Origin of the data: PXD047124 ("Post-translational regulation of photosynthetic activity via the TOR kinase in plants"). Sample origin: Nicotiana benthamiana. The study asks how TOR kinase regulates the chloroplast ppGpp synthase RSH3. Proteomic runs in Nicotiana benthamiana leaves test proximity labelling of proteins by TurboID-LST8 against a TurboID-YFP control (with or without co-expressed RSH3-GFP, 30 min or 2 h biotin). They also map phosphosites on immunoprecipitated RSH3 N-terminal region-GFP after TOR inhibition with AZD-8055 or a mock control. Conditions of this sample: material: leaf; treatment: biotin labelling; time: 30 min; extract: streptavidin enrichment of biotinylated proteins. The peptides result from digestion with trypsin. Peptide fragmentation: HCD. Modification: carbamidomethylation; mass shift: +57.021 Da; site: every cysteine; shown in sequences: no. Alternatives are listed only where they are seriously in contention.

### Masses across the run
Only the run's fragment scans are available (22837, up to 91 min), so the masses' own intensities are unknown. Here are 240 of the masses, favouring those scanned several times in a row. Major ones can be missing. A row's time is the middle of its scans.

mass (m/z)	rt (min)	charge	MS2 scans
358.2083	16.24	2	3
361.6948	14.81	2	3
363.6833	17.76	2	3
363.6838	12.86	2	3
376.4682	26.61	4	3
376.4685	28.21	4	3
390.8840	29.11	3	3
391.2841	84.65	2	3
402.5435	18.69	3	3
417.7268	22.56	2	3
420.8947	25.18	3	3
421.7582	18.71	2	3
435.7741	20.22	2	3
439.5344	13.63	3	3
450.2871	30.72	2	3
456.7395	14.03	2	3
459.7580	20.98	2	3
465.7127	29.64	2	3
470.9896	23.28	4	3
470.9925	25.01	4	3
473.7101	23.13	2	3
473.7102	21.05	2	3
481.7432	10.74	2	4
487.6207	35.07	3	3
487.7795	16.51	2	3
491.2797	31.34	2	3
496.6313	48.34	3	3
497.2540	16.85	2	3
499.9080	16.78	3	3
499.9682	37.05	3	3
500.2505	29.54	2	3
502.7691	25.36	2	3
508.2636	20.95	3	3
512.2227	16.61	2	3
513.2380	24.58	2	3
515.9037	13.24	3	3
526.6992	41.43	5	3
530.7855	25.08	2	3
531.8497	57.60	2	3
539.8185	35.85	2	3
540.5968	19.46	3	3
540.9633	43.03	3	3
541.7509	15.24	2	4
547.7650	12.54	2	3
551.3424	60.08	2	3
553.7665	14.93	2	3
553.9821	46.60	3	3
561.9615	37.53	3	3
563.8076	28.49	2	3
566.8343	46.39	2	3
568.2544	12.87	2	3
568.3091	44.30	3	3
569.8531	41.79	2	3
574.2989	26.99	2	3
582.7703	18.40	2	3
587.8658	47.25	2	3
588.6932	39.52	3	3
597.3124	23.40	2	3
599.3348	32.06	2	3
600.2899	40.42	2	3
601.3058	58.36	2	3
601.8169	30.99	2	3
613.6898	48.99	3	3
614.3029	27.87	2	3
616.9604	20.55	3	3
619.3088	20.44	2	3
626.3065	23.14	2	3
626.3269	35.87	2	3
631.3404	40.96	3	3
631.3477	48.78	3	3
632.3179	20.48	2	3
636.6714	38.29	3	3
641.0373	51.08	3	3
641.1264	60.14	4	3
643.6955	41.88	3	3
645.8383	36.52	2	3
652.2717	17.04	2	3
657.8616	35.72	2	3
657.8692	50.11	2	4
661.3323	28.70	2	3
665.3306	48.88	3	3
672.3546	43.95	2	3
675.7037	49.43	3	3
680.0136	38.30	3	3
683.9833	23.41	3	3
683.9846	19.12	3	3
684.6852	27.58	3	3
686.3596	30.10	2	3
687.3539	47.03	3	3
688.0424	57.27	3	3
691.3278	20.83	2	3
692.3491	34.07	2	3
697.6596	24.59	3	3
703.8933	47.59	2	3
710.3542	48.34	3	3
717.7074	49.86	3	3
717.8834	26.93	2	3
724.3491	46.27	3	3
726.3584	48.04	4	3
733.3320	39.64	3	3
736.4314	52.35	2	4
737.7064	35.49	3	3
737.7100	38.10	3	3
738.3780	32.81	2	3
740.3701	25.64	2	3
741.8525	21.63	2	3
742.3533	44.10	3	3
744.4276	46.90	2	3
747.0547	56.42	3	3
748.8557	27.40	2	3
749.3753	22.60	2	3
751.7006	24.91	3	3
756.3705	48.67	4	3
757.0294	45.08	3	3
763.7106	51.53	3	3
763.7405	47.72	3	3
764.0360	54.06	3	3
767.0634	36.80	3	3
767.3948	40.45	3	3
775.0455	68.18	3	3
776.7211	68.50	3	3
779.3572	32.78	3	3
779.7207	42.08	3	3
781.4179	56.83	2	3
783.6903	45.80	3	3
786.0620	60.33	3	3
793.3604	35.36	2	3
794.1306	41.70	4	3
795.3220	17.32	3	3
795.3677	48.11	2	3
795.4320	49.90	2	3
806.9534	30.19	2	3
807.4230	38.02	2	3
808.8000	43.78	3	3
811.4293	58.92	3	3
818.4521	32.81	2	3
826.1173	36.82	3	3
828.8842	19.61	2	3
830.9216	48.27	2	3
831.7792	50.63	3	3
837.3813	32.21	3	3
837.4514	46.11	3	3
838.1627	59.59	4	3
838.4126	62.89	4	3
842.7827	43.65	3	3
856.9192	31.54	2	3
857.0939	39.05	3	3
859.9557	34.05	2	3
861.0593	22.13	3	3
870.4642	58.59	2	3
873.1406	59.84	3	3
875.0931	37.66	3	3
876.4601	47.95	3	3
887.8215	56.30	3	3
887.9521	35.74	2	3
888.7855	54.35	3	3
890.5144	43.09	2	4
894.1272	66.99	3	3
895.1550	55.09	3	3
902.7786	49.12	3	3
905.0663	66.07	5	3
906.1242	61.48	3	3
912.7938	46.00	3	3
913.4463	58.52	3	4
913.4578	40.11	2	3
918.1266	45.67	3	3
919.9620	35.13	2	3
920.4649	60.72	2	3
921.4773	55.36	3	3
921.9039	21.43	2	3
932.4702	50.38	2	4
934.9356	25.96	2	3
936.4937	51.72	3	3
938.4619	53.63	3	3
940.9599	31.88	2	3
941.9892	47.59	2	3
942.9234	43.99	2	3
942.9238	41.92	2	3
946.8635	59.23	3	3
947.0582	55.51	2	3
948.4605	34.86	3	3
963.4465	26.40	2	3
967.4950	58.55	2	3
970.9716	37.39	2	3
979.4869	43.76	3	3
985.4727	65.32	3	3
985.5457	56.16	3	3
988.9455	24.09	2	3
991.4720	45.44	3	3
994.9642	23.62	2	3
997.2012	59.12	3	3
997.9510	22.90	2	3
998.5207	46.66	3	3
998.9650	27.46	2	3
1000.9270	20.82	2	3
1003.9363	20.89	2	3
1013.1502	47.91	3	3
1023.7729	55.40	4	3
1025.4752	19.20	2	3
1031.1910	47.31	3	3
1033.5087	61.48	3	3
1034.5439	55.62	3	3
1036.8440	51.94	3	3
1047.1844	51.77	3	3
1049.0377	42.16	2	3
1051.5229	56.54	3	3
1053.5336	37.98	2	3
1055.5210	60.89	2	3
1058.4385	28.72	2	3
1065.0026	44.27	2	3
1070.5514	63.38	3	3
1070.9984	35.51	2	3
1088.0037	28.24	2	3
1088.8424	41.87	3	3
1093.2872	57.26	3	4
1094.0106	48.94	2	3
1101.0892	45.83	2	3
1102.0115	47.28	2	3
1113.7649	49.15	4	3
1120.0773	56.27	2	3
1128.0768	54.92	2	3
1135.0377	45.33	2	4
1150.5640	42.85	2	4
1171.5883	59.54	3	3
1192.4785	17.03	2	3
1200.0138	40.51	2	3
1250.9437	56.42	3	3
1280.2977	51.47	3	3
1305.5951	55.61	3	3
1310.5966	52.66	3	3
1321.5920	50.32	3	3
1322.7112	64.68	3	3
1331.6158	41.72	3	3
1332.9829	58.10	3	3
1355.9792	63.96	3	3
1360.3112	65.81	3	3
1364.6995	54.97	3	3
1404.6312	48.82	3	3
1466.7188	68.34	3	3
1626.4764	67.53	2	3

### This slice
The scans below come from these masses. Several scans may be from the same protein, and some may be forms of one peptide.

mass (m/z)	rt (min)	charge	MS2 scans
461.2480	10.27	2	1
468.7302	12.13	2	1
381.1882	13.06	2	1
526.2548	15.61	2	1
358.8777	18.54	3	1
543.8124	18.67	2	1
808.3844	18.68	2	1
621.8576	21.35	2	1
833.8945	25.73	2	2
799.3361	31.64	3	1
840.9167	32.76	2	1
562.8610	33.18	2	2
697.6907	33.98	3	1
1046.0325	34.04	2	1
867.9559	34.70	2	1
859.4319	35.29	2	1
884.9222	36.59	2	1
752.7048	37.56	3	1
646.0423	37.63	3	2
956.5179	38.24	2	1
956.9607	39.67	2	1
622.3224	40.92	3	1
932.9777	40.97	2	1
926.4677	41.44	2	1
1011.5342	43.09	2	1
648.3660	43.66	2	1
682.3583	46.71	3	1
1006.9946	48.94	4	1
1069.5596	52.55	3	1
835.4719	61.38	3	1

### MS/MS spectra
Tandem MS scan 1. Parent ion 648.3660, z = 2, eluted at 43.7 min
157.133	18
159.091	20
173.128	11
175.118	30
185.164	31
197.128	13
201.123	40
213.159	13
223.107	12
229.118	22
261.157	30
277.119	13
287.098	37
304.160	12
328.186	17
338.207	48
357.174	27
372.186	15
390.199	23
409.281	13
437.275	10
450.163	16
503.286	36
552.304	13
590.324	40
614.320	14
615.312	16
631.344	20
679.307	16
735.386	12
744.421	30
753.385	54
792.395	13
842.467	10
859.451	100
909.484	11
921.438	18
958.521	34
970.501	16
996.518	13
Peak labels:
y2	261.157
y3	390.199
y4	503.286
y5	631.344
y6	744.421
y7	859.451
y8	958.521
b3	338.207
b4	437.275
b5	552.304
y3-H2O	372.186
y5-NH3	614.320
a2	197.128
a4	409.281
int(LV-CO)	185.164
int(DL-CO)	201.123
int(LV)	213.159
int(DL)	229.118
int(LVD)	328.186
int(DLQ)	357.174
Peptide call: [Gln->pyro-Glu]-QILVDLQIENK 0.99
Protein: 30S ribosomal protein S13, chloroplastic-like (LOC107812601, A0A1S4BWG5, Nicotiana tabacum)

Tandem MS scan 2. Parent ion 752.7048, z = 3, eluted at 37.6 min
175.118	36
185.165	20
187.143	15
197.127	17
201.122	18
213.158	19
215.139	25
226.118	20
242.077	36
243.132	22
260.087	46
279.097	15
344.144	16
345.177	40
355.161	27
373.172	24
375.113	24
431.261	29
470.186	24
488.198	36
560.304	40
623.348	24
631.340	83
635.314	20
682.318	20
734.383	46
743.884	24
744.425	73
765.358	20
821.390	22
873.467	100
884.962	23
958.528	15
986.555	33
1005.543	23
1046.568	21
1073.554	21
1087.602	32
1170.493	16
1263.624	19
Peak labels:
y4	431.261
y5	560.304
y6	631.340
y7	744.425
y8	873.467
y9	986.555
y10	1087.602
y16++	884.962
b3	260.087
b4	373.172
b5	488.198
b3-H2O	242.077
b4-H2O	355.161
b5-H2O	470.186
a4	345.177
int(TL-CO)	187.143
int(TL-H2O)	197.127
int(TL)	215.139
int(PQ)	226.118
int(LE)	243.132
int(DID)	344.144
int(PQEAQQ)	682.318
Peptide call: GSDIDPQEAQQTLELAEANVK 0.99
Protein: ATP synthase epsilon chain, chloroplastic (atpE, Q3C1J6, Nicotiana sylvestris)

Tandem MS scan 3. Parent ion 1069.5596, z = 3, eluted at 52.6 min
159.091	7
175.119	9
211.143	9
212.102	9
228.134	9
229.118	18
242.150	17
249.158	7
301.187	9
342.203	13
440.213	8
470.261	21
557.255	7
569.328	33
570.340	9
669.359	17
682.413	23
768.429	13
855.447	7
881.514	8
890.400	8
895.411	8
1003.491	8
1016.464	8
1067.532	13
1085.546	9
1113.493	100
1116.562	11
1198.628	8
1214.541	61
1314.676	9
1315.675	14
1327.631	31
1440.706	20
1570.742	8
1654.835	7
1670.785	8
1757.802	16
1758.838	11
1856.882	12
Peak labels:
y1	175.119
y9	1113.493
y9++	557.255
y10	1214.541
y11	1327.631
y12	1440.706
y14	1670.785
y16	1856.882
b2	229.118
b3	342.203
b4	470.261
b5	569.328
b6	682.413
int(LP)	211.143
int(PN)	212.102
int(QV)	228.134
int(LQ)	242.150
Peptide call: DLLQVLPNSSALVVSTEIITPNYYQGSER 0.90
Protein: 3-ketoacyl-CoA synthase (LOC104233049, A0A1U7XCJ2, Nicotiana sylvestris)

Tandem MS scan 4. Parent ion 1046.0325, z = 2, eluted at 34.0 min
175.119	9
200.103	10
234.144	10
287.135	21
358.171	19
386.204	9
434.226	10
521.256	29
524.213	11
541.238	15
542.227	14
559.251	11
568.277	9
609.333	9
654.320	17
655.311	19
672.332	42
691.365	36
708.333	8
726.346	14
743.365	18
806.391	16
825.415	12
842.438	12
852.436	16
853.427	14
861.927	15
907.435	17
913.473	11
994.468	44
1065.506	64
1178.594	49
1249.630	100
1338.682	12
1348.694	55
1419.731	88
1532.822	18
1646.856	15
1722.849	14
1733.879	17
Peak labels:
y2	234.144
y4	434.226
y5	521.256
y7	691.365
y8	806.391
y9	907.435
y10	994.468
y11	1065.506
y12	1178.594
y13	1249.630
y14	1348.694
y15	1419.731
y16	1532.822
y17	1646.856
y18	1733.879
b3	287.135
b4	358.171
b6	559.251
b7	672.332
b8	743.365
b9	842.438
b10	913.473
b6-H2O	541.238
b6-NH3	542.227
b7-H2O	654.320
b7-NH3	655.311
b8-NH3	726.346
b9-NH3	825.415
int(AQ)	200.103
int(ASNI)	386.204
Peptide call: SAQASNIAVALASTDGLSAESK 0.99
Protein: Leucine aminopeptidase 2, chloroplastic (LOC104241851, A0A1U7Y8G1, Nicotiana sylvestris)

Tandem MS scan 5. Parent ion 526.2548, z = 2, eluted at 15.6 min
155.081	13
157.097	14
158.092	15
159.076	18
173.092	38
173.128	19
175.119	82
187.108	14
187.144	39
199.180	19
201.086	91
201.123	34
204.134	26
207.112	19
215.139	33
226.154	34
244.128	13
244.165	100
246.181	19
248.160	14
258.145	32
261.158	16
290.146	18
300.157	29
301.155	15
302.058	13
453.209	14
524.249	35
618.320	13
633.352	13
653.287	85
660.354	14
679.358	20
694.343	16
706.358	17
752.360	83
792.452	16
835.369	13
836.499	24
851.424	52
Peak labels:
y1	175.119
y2	290.146
y3	453.209
y4	524.249
y5	653.287
y6	752.360
y7	851.424
b2	201.086
b3	300.157
y1-NH3	158.092
a2	173.092
Peptide call: AEVVEAYDR 0.99
Protein: methylcrotonoyl-CoA carboxylase (LOC104224193, A0A1U7W645, Nicotiana sylvestris)

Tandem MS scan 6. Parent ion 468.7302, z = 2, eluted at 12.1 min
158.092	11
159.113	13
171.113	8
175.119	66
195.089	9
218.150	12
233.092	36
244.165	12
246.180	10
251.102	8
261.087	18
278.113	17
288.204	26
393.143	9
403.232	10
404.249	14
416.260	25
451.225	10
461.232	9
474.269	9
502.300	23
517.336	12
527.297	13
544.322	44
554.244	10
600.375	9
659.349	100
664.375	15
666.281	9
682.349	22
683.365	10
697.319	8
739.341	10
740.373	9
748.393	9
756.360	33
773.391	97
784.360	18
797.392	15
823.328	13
Peak labels:
y1	175.119
y2	288.204
y3	416.260
y4	544.322
y5	659.349
y6	773.391
b2	278.113
b3	393.143
y1-NH3	158.092
y4-NH3	527.297
y6-NH3	756.360
b2-NH3	261.087
Peptide call: YNDQQLR 0.99
Protein: Ribosomal protein (LOC104235851, A0A1U7X7B8, Nicotiana sylvestris)

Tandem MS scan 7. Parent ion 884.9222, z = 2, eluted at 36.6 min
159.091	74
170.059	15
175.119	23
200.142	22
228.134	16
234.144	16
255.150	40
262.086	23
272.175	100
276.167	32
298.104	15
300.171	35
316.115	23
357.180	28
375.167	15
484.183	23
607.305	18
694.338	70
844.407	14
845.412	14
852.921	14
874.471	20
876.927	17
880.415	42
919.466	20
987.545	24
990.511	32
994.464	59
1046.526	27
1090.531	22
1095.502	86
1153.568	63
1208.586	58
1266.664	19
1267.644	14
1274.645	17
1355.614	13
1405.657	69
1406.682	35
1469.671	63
Peak labels:
y1	175.119
y2	276.167
y5	607.305
y6	694.338
y7	880.415
y8	994.464
y9	1095.502
y10	1208.586
y11	1355.614
y13	1469.671
b2	300.171
a2	272.175
precursor-CH4SO++	852.921
int(LGG)	228.134
int(GGM[Oxidation])	262.086
int(WST)	375.167
imm W	159.091
Peptide call: WLGGM[Oxidation]LTNWSTTETR 0.99
Protein: Small ribosomal subunit protein uS2c (rps2, Q3C1H0, Nicotiana sylvestris)

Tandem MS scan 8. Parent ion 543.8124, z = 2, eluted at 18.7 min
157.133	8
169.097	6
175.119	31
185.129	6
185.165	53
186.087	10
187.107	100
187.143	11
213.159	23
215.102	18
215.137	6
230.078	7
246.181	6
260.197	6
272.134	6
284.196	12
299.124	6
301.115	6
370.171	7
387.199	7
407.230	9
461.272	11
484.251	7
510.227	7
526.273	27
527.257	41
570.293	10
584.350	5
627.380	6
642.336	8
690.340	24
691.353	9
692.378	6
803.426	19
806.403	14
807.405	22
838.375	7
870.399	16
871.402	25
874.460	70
Peak labels:
y2	246.181
y5	461.272
y7	690.340
y8	803.426
y9	874.460
b2	213.159
b3	284.196
a2	185.165
Peptide call: VIAINDTGGVK 0.99
Protein: Glyceraldehyde-3-phosphate dehydrogenase A, chloroplastic (GAPA, P09043, Nicotiana tabacum)

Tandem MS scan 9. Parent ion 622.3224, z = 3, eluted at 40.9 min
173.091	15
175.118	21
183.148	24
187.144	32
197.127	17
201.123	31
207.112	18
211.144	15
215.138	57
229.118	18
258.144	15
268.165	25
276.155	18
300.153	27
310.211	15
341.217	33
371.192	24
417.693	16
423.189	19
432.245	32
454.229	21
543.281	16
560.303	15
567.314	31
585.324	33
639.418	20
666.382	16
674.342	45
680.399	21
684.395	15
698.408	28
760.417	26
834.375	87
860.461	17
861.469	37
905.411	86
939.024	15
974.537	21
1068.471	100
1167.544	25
Peak labels:
y2	276.155
y4	432.245
y5	560.303
y6	674.342
y7	834.375
y7++	417.693
y8	905.411
y9	1068.471
y10	1167.544
b2	215.138
b6	585.324
b7	698.408
y2-H2O	258.144
y5-NH3	543.281
b2-H2O	197.127
b3-H2O	310.211
b6-H2O	567.314
b7-H2O	680.399
a2	187.144
int(VE-CO)	201.123
int(VE)	229.118
int(LAD)	300.153
int(LADA)	371.192
Peptide call: LTLADALVYACNQGVEK 0.99
Protein: Leucine aminopeptidase 2, chloroplastic (LOC104241851, A0A1U7Y8G1, Nicotiana sylvestris)

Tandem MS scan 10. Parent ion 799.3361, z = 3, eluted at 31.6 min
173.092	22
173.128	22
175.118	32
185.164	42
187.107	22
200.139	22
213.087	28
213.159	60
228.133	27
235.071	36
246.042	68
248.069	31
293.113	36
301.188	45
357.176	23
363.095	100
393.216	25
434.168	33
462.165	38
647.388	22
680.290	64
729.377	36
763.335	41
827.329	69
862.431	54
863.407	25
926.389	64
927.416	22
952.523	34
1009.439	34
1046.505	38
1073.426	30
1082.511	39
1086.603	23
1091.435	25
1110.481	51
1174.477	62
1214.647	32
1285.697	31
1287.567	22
Peak labels:
y3	393.216
y6	680.290
y9	1073.426
y10	1174.477
y11	1287.567
b2	248.069
b3	363.095
b4	462.165
y10-CH4SO	1110.481
b11-H2O	1091.435
a4	434.168
Peptide call: CSDVSSTVDASLTMVM[Dioxidation]GDDM[Oxidation]VK 0.25; alternatively CSDVSSTVDASLTM[Dioxidation]VMGDDM[Oxidation]VK 0.15
The peaks do not settle the modification site.
Protein: Glyceraldehyde-3-phosphate dehydrogenase A, chloroplastic (GAPA, P09043, Nicotiana tabacum), if the peptide is right

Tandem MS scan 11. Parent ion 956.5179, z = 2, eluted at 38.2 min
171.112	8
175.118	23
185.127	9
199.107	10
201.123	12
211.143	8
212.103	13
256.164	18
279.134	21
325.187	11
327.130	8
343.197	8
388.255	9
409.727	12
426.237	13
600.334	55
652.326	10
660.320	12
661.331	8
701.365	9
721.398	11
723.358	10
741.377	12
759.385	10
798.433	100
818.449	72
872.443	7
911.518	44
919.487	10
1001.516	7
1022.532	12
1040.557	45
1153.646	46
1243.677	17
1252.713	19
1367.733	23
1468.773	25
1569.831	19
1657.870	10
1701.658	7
Peak labels:
y3	388.255
y5	600.334
y7	798.433
y8	911.518
y9	1040.557
y10	1153.646
y11	1252.713
y12	1367.733
y13	1468.773
y14	1569.831
b3	256.164
b4	343.197
b7	660.320
b8	759.385
b10	1001.516
b4-H2O	325.187
b5-H2O	426.237
b8-H2O	741.377
int(PT-CO)	171.112
int(AL)	185.127
int(PT)	199.107
int(LS)	201.123
int(LP)	211.143
int(PTPDQL)	652.326
Peptide call: AALSTTDVIELPTPDQLK 0.99
Protein: Uncharacterized protein LOC104229142 (LOC104229142, A0A1U7X0P0, Nicotiana sylvestris)

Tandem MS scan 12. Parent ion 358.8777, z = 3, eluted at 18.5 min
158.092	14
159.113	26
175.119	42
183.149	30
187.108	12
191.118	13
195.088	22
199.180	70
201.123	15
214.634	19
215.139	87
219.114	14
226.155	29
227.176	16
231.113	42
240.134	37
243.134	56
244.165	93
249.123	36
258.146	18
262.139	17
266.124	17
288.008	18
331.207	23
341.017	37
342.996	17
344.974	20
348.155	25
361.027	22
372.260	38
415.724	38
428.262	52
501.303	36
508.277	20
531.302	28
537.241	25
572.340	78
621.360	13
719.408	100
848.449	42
Peak labels:
y2	244.165
y3	372.260
y4	501.303
y5	572.340
y6	719.408
y7	848.449
b2	227.176
y2-H2O	226.155
y7-H2O++	415.724
a2	199.180
int(EFA)	348.155
Peptide call: IIEFAEKPK 0.99
Protein: Glucose-1-phosphate adenylyltransferase (LOC104219530, A0A1U7W2P2, Nicotiana sylvestris)

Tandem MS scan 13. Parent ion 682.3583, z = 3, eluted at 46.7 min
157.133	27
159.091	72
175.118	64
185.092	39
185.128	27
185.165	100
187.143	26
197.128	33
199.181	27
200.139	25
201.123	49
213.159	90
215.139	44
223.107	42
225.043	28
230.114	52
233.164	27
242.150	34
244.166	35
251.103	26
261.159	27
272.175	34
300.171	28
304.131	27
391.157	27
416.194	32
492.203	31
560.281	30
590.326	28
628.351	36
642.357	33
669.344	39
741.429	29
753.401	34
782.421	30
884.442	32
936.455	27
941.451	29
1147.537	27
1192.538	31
Peak labels: no assignments
Peptide call: unidentified

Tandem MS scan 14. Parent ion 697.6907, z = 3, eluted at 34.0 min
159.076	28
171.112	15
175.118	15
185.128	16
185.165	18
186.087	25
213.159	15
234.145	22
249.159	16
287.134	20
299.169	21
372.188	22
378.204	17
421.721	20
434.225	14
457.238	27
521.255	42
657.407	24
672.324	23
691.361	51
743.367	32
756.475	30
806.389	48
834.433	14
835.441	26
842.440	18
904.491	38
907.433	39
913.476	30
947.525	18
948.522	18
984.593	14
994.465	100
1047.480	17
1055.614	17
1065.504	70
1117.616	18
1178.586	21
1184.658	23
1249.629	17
Same neutral mass as scan 4, in a different charge state and at about the same time. Shared peaks include that scan's y5, y7, y8, y9, y10, y11, y12 and y13.
Peak labels:
y2	234.145
y4	434.225
y5	521.255
y7	691.361
y8	806.389
y9	907.433
y10	994.465
y11	1065.504
y12	1178.586
y13	1249.629
b2	159.076
b3	287.134
b7	672.324
b8	743.367
b9	842.440
b10	913.476
y11-H2O	1047.480
int(AV)	171.112
int(IA)	185.128
int(NIA)	299.169
Peptide call: SAQASNIAVALASTDGLSAESK 0.99
Protein: Leucine aminopeptidase 2, chloroplastic (LOC104241851, A0A1U7Y8G1, Nicotiana sylvestris)

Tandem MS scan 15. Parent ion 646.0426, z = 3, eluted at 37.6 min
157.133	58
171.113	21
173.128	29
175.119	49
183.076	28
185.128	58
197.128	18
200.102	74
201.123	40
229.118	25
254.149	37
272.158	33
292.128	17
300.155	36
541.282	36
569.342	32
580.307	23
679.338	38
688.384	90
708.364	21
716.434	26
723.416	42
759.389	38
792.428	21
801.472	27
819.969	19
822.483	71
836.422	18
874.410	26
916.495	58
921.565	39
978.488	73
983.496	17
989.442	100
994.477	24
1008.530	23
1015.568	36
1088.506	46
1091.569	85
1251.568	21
Peak labels:
y6	688.384
y7	801.472
y8	916.495
y9	1015.568
b5	569.342
b7	723.416
b8	822.483
int(PGV)	254.149
Peptide call: KNVNLPGVVVDLPTLTEK 0.90

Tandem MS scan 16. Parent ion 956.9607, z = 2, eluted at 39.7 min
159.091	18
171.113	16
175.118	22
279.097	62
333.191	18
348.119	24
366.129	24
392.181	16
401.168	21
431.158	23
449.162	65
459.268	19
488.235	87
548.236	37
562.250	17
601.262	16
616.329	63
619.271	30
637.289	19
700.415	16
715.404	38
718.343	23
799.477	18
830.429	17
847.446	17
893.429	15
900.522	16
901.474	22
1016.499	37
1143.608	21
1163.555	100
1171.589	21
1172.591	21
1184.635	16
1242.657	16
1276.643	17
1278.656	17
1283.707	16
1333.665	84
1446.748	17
Peak labels:
y5	488.235
y6	616.329
y7	715.404
y8	830.429
y9	901.474
y10	1016.499
y11	1163.555
y12	1276.643
y13	1333.665
y14	1446.748
b2	279.097
b3	366.129
b6	637.289
b3-H2O	348.119
b4-H2O	449.162
b5-H2O	562.250
b6-H2O	619.271
int(LG)	171.113
int(DADV)	401.168
Peptide call: YDSTLGIFDADVKPVGTD 0.99
Protein: Glyceraldehyde-3-phosphate dehydrogenase A, chloroplastic (GAPA, P09043, Nicotiana tabacum)

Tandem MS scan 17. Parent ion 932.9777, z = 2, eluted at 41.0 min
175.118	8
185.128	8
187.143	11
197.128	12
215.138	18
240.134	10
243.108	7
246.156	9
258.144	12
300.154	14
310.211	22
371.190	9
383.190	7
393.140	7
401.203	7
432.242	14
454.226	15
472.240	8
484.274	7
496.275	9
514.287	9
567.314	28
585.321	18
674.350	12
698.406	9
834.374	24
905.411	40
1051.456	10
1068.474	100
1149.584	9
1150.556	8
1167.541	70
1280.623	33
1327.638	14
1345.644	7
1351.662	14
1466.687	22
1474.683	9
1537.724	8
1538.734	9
The same neutral mass as scan 9, at another charge and at about the same time. Shared peaks include that scan's b6, b7, y4, y6, y7, y8, y9 and y10.
Peak labels:
y4	432.242
y6	674.350
y7	834.374
y8	905.411
y9	1068.474
y10	1167.541
y11	1280.623
y12	1351.662
y13	1466.687
y14	1537.724
b2	215.138
b5	514.287
b6	585.321
b7	698.406
y2-H2O	258.144
y9-NH3	1051.456
b2-H2O	197.128
b3-H2O	310.211
b5-H2O	496.275
b6-H2O	567.314
a2	187.143
int(LA)	185.128
int(NQ)	243.108
int(LAD)	300.154
int(LADA)	371.190
int(TLAD)	401.203
y14 isotope	1538.734
Peptide call: LTLADALVYACNQGVEK 0.99
Protein: Leucine aminopeptidase 2, chloroplastic (LOC104241851, A0A1U7Y8G1, Nicotiana sylvestris)

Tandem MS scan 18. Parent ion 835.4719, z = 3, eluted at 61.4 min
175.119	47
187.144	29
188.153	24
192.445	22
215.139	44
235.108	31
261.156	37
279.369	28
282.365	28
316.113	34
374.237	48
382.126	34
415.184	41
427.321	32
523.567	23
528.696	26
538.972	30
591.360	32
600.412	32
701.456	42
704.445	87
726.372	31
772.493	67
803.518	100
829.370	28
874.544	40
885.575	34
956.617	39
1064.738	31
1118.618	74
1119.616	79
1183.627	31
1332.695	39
Peak labels:
y2	261.156
y3	374.237
y5	600.412
y6	701.456
y7	772.493
y8	885.575
y9	956.617
b5	591.360
b6	704.445
b7	803.518
b8	874.544
b10	1118.618
b12	1332.695
int(TL-CO)	187.144
int(TL)	215.139
int(AED)	316.113
int(VAED)	415.184
b10 isotope	1119.616
Peptide call: [Gln->pyro-Glu]-QRPLLIVAEDVDSEALATLILNK 0.99
Protein: Chaperonin CPN60-2, mitochondrial (LOC104246573, A0A1U7YC33, Nicotiana sylvestris)

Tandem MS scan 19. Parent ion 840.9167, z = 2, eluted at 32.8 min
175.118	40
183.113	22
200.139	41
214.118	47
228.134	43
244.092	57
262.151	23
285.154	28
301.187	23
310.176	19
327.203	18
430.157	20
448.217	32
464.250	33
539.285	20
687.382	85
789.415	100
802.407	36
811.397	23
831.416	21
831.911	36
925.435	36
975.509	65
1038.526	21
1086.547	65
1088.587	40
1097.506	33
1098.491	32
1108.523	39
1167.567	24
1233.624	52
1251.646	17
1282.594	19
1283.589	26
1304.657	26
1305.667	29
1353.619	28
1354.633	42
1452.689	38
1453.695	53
Peak labels:
y1	175.118
y2	262.151
y6	687.382
y7	802.407
y10	1086.547
y11	1233.624
y12	1304.657
b3	214.118
b5	448.217
precursor-H2O++	831.911
int(GNI)	285.154
y12 isotope	1305.667
Peptide call: AAAYAFGNIDPTNISR 0.98
Protein: Protein MEMO1 (LOC104244750, A0A1U7Y5X3, Nicotiana sylvestris)
Probable second peptide in the scan: QVVADELNSLYGESR/2 at m/z 840.42, with b2 228.134, b3 327.203, y7 811.397, y8 925.435, y9 1038.526, y10 1167.567, y11 1282.594, y12 1353.619, y13 1452.689

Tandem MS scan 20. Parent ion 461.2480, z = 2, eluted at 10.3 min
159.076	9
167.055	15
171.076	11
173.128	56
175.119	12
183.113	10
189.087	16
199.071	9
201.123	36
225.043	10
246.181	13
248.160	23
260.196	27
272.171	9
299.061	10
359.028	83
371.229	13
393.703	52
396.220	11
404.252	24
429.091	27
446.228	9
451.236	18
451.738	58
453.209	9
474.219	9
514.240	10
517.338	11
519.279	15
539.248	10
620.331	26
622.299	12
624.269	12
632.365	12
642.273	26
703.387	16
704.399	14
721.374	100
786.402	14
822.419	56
Peak labels:
y2	248.160
y4	404.252
y5	519.279
y6	620.331
y7	721.374
y8	822.419
b2	201.123
b2-H2O	183.113
a2	173.128
Peptide call: VTTTDGVTK 0.99
Protein: Expansin (LOC104228665, A0A1U7WHP4, Nicotiana sylvestris)

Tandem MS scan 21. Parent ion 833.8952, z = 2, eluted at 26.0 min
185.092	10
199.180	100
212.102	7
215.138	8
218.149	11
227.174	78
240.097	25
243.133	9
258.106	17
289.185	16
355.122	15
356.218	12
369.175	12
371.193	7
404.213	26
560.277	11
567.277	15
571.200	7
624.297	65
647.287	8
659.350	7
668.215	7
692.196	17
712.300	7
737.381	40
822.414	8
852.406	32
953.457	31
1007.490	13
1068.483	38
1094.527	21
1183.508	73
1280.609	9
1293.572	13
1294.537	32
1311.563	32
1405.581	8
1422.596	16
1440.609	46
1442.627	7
Peak labels:
y2	218.149
y3	289.185
y4	404.213
y5	567.277
y6	624.297
y7	737.381
y8	852.406
y9	953.457
y10	1068.483
y11	1183.508
y12	1311.563
y13	1440.609
b2	227.174
b3	356.218
y12-H2O	1293.572
y12-NH3	1294.537
y12-H2O++	647.287
y13-H2O	1422.596
y13-NH3++	712.300
a2	199.180
int(LE-CO)	215.138
int(EQ-H2O)	240.097
int(LE)	243.133
int(EQ)	258.106
int(LEQ)	371.193
Peptide call: LLEQDDTDLGYDAAK 0.99
Protein: Chaperonin CPN60-2, mitochondrial (LOC104246573, A0A1U7YC33, Nicotiana sylvestris)

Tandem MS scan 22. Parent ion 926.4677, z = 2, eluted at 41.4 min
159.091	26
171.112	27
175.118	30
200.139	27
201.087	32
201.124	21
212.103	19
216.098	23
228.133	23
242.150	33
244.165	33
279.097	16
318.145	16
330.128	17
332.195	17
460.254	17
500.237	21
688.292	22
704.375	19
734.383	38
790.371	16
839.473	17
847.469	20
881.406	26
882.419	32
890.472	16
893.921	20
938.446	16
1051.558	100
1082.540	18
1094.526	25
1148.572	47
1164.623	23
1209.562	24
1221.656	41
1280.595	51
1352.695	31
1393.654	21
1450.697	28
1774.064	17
Peak labels:
y2	244.165
y7	734.383
y8	847.469
y10	1051.558
y11	1164.623
y12	1221.656
y13	1352.695
b2	171.112
b3	242.150
b5	500.237
b7	688.292
int(GTG)	216.098
int(GIG)	228.133
int(AEE)	330.128
Peptide call: AVAEEMGIGFLGTGFQPK 0.99
Protein: Glutamate--cysteine ligase, chloroplastic (GSH1, Q1W2L8, Nicotiana tabacum)

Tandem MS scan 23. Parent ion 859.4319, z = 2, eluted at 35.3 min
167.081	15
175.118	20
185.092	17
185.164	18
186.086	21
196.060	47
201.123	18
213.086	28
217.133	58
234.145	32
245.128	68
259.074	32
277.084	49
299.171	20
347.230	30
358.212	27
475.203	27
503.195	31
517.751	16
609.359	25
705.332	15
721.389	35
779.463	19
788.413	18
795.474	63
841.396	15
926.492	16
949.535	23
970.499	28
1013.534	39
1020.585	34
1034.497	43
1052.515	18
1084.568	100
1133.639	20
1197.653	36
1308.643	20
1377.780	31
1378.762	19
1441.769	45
Peak labels:
y2	234.145
y3	347.230
y5	609.359
y7	779.463
y8	926.492
y9	1013.534
y10	1084.568
y11	1197.653
y13	1441.769
y13++	721.389
b2	277.084
b6	705.332
y9-CH4SO	949.535
y13-CH4SO	1377.780
b2-CH4SO	213.086
b2-H2O	259.074
b4-H2O	503.195
int(IS)	201.123
int(PF-CO)	217.133
int(PF)	245.128
int(PFI)	358.212
Peptide call: EM[Oxidation]PFIASM[Oxidation]GIYVISK 0.99
Protein: Glucose-1-phosphate adenylyltransferase (LOC104219530, A0A1U7W2P2, Nicotiana sylvestris)

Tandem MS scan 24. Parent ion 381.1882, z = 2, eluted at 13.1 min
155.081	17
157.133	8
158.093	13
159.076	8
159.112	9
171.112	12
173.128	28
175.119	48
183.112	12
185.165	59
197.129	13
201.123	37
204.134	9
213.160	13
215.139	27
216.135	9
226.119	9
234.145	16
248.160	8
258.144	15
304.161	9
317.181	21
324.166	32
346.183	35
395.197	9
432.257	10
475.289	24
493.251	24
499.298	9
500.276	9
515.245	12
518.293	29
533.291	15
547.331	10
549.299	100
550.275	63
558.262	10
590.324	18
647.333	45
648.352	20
Peak labels:
y1	175.119
y4	346.183
y5	493.251
y6	550.275
y7	647.333
y7++	324.166
y1-NH3	158.093
Peptide call: GGPGFGGGR 0.99
Protein: Glycine-rich cell wall structural protein 1-like (LOC104214809, A0A1U7V3N3, Nicotiana sylvestris)

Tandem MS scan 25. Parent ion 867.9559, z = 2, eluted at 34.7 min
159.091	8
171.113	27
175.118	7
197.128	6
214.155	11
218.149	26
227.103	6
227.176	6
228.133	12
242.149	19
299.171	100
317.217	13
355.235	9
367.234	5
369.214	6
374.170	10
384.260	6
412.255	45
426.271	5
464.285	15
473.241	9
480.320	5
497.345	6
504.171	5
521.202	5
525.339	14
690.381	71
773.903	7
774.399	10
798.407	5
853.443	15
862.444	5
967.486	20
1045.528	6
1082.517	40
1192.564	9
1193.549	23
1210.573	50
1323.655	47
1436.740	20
Peak labels:
y2	218.149
y3	317.217
y4	464.285
y6	690.381
y7	853.443
y8	967.486
y9	1082.517
y10	1210.573
y11	1323.655
b4	412.255
b5	525.339
b9	1045.528
y10-H2O	1192.564
y10-NH3	1193.549
a4	384.260
a5	497.345
int(VA)	171.113
int(LQ-CO)	214.155
int(PE)	227.103
int(QV)	228.133
int(LQ)	242.149
int(PEF)	374.170
int(PEFV)	473.241
Peptide call: ALQVLQDNYPEFVAK 0.75

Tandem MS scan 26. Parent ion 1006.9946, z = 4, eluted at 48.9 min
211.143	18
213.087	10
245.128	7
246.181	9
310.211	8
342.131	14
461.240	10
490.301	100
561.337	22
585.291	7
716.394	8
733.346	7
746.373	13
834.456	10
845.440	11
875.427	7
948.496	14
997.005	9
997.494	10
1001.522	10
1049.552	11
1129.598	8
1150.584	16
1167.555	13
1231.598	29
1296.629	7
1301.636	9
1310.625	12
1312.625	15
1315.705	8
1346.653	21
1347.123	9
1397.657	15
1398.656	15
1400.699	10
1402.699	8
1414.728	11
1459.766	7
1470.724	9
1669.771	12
Peak labels:
y2	246.181
y4	490.301
y5	561.337
y7	834.456
y8	948.496
y9	1049.552
y10	1150.584
y11	1310.625
y12	1397.657
y15	1669.771
y18++	997.005
y21++	1167.555
b7	746.373
b8	845.440
b10	1001.522
b13	1301.636
b14	1414.728
int(IP)	211.143
int(PD)	213.087
int(PF)	245.128
int(PDE)	342.131
int(PTYV)	461.240
y12 isotope	1398.656
Peptide call: GDIPTYVVGVNADLYNPDEPIISNASCTTNCLAPFVK 0.90
Protein: Glyceraldehyde-3-phosphate dehydrogenase A, chloroplastic (GAPA, P09043, Nicotiana tabacum)

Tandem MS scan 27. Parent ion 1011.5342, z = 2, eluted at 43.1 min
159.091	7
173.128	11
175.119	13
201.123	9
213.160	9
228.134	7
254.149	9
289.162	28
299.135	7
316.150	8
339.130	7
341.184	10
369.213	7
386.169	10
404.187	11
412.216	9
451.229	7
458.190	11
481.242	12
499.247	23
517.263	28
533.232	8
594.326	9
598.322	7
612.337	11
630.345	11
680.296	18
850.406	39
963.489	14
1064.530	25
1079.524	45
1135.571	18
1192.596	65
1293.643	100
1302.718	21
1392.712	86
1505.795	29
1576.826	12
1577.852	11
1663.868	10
Peak labels:
y1	175.119
y2	289.162
y3	404.187
y4	533.232
y5	680.296
y7	850.406
y8	963.489
y9	1064.530
y10	1135.571
y11	1192.596
y12	1293.643
y13	1392.712
y14	1505.795
y15	1576.826
y16	1663.868
b2	201.123
b6	517.263
b7	630.345
b4-H2O	341.184
b6-H2O	499.247
b7-H2O	612.337
a2	173.128
int(IV)	213.160
Peptide call: LSSASAIVTGATLGIFEDNR 0.90
Protein: Leucine aminopeptidase 2, chloroplastic (LOC104241851, A0A1U7Y8G1, Nicotiana sylvestris)

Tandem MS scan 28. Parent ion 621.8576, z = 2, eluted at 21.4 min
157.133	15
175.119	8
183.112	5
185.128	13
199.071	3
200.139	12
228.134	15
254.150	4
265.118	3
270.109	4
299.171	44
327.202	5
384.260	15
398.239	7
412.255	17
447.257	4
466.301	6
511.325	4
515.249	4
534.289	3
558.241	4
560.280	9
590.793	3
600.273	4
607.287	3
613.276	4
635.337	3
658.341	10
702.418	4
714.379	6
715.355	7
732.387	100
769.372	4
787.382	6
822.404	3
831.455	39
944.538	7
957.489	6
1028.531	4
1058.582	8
Peak labels:
y5	447.257
y6	534.289
y7	635.337
y8	732.387
y9	831.455
y10	944.538
y11	1058.582
b2	185.128
b3	299.171
b4	412.255
b5	511.325
y2-H2O	200.139
y8-H2O	714.379
y8-NH3	715.355
a2	157.133
a4	384.260
int(LN)	228.134
int(NIV)	327.202
int(PTSTGA)	515.249
Peptide call: ALNIVPTSTGAAK 0.99
Protein: Glyceraldehyde-3-phosphate dehydrogenase A, chloroplastic (GAPA, P09043, Nicotiana tabacum) (or a close relative)

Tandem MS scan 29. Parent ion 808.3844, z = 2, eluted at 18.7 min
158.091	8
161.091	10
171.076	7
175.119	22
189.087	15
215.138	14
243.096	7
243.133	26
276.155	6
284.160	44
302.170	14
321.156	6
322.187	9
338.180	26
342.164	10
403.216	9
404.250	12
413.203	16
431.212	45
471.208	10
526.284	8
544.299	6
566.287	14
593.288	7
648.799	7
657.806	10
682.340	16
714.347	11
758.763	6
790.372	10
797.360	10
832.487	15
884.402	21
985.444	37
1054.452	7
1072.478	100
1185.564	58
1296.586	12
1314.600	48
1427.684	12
Peak labels:
y2	276.155
y3	404.250
y5	682.340
y6	797.360
y7	884.402
y8	985.444
y9	1072.478
y10	1185.564
y10++	593.288
y11	1314.600
y11++	657.806
y12	1427.684
y12++	714.347
b2	189.087
b3	302.170
b4	431.212
b5	544.299
y11-H2O	1296.586
y11-H2O++	648.799
b2-H2O	171.076
b3-H2O	284.160
b4-H2O	413.203
b5-H2O	526.284
a2	161.091
a4	403.216
int(TI)	215.138
int(IE)	243.133
Peptide call: STIELSTSDYDKEK 0.90
Protein: Chaperonin CPN60-2, mitochondrial (LOC104246573, A0A1U7YC33, Nicotiana sylvestris)

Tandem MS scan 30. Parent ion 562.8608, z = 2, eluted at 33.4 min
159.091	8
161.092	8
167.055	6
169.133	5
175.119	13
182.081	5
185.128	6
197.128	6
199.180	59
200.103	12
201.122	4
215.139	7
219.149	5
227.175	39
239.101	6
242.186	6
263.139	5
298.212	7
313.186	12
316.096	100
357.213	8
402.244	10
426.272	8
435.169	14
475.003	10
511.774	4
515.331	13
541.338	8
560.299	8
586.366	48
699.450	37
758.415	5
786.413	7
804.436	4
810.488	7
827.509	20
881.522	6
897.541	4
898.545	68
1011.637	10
Peak labels:
y1	175.119
y3	402.244
y4	515.331
y5	586.366
y6	699.450
y7	827.509
y8	898.545
y9	1011.637
b2	227.175
b3	298.212
b4	426.272
y7-NH3	810.488
y8-NH3	881.522
a2	199.180
int(LA)	185.128
int(AQ)	200.103
int(LAQ)	313.186
Peptide call: ILAQIAILNR 0.99
Protein: a variant or close relative of Large ribosomal subunit protein bL20c (rpl20, Q3C1K6, Nicotiana sylvestris)

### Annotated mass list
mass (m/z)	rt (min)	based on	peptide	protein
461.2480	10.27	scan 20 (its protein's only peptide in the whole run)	VTTTDGVTK	Expansin (A0A1U7WHP4) (rests on one peptide)
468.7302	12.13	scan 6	YNDQQLR	Ribosomal protein (A0A1U7X7B8)
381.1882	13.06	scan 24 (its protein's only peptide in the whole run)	GGPGFGGGR	Glycine-rich cell wall structural protein 1-like (A0A1U7V3N3) (rests on one peptide)
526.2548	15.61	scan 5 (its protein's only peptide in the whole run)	AEVVEAYDR	methylcrotonoyl-CoA carboxylase (A0A1U7W645) (rests on one peptide)
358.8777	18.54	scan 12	IIEFAEKPK	Glucose-1-phosphate adenylyltransferase (A0A1U7W2P2)
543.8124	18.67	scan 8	VIAINDTGGVK	GAPA
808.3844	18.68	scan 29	STIELSTSDYDKEK	Chaperonin CPN60-2, mitochondrial (A0A1U7YC33)
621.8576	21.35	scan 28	ALNIVPTSTGAAK	GAPA (or a close relative)
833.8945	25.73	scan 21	LLEQDDTDLGYDAAK	Chaperonin CPN60-2, mitochondrial (A0A1U7YC33)
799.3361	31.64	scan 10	CSDVSSTVDASLTMVM[Dioxidation]GDDM[Oxidation]VK (only a guess)	GAPA, if the peptide is right
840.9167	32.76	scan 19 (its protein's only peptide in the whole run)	AAAYAFGNIDPTNISR	Protein MEMO1 (A0A1U7Y5X3) (rests on one peptide)
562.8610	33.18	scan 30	ILAQIAILNR	a variant or close relative of rpl20
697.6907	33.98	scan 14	SAQASNIAVALASTDGLSAESK	Leucine aminopeptidase 2, chloroplastic (A0A1U7Y8G1)
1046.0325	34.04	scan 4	SAQASNIAVALASTDGLSAESK	Leucine aminopeptidase 2, chloroplastic (A0A1U7Y8G1)
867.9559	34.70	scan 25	ALQVLQDNYPEFVAK (uncertain)	-
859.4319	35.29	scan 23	EM[Oxidation]PFIASM[Oxidation]GIYVISK	Glucose-1-phosphate adenylyltransferase (A0A1U7W2P2)
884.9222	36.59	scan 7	WLGGM[Oxidation]LTNWSTTETR	rps2
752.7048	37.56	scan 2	GSDIDPQEAQQTLELAEANVK	atpE
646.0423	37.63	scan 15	KNVNLPGVVVDLPTLTEK	-
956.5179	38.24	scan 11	AALSTTDVIELPTPDQLK	Uncharacterized protein LOC104229142 (A0A1U7X0P0)
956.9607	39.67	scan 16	YDSTLGIFDADVKPVGTD	GAPA
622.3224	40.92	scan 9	LTLADALVYACNQGVEK	Leucine aminopeptidase 2, chloroplastic (A0A1U7Y8G1)
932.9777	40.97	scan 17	LTLADALVYACNQGVEK	Leucine aminopeptidase 2, chloroplastic (A0A1U7Y8G1)
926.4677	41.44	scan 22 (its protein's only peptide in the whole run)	AVAEEMGIGFLGTGFQPK	GSH1 (rests on one peptide)
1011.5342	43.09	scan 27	LSSASAIVTGATLGIFEDNR	Leucine aminopeptidase 2, chloroplastic (A0A1U7Y8G1)
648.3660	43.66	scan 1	[Gln->pyro-Glu]-QILVDLQIENK	30S ribosomal protein S13, chloroplastic-like (A0A1S4BWG5)
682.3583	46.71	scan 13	unlabelled	-
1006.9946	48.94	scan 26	GDIPTYVVGVNADLYNPDEPIISNASCTTNCLAPFVK	GAPA
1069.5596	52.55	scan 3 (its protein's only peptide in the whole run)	DLLQVLPNSSALVVSTEIITPNYYQGSER	3-ketoacyl-CoA synthase (A0A1U7XCJ2) (rests on one peptide)
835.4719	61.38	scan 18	[Gln->pyro-Glu]-QRPLLIVAEDVDSEALATLILNK	Chaperonin CPN60-2, mitochondrial (A0A1U7YC33)

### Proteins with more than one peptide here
- Scans 4, 9, 14, 17 and 27: 3 peptides of Leucine aminopeptidase 2, chloroplastic (LOC104241851, A0A1U7Y8G1, Nicotiana sylvestris). These scans cover residues 179-220 and 434-450 of its 576 residues.
- Scans 8, 16, 26 and 28: 4 peptides of Glyceraldehyde-3-phosphate dehydrogenase A, chloroplastic (GAPA, P09043, Nicotiana tabacum). These scans cover residues 86-96, 104-121, 183-219 and 259-271 of its 392 residues. 1 of the peptides could also come from a close relative. Scan 10 may belong here too.
- Scans 12 and 23: 2 peptides of Glucose-1-phosphate adenylyltransferase (LOC104219530, A0A1U7W2P2, Nicotiana sylvestris). These scans cover residues 261-269 and 292-306 of its 520 residues.
- Scans 18, 21 and 29: 3 peptides of Chaperonin CPN60-2, mitochondrial (LOC104246573, A0A1U7YC33, Nicotiana sylvestris). These scans cover residues 275-297, 382-395 and 500-514 of its 575 residues.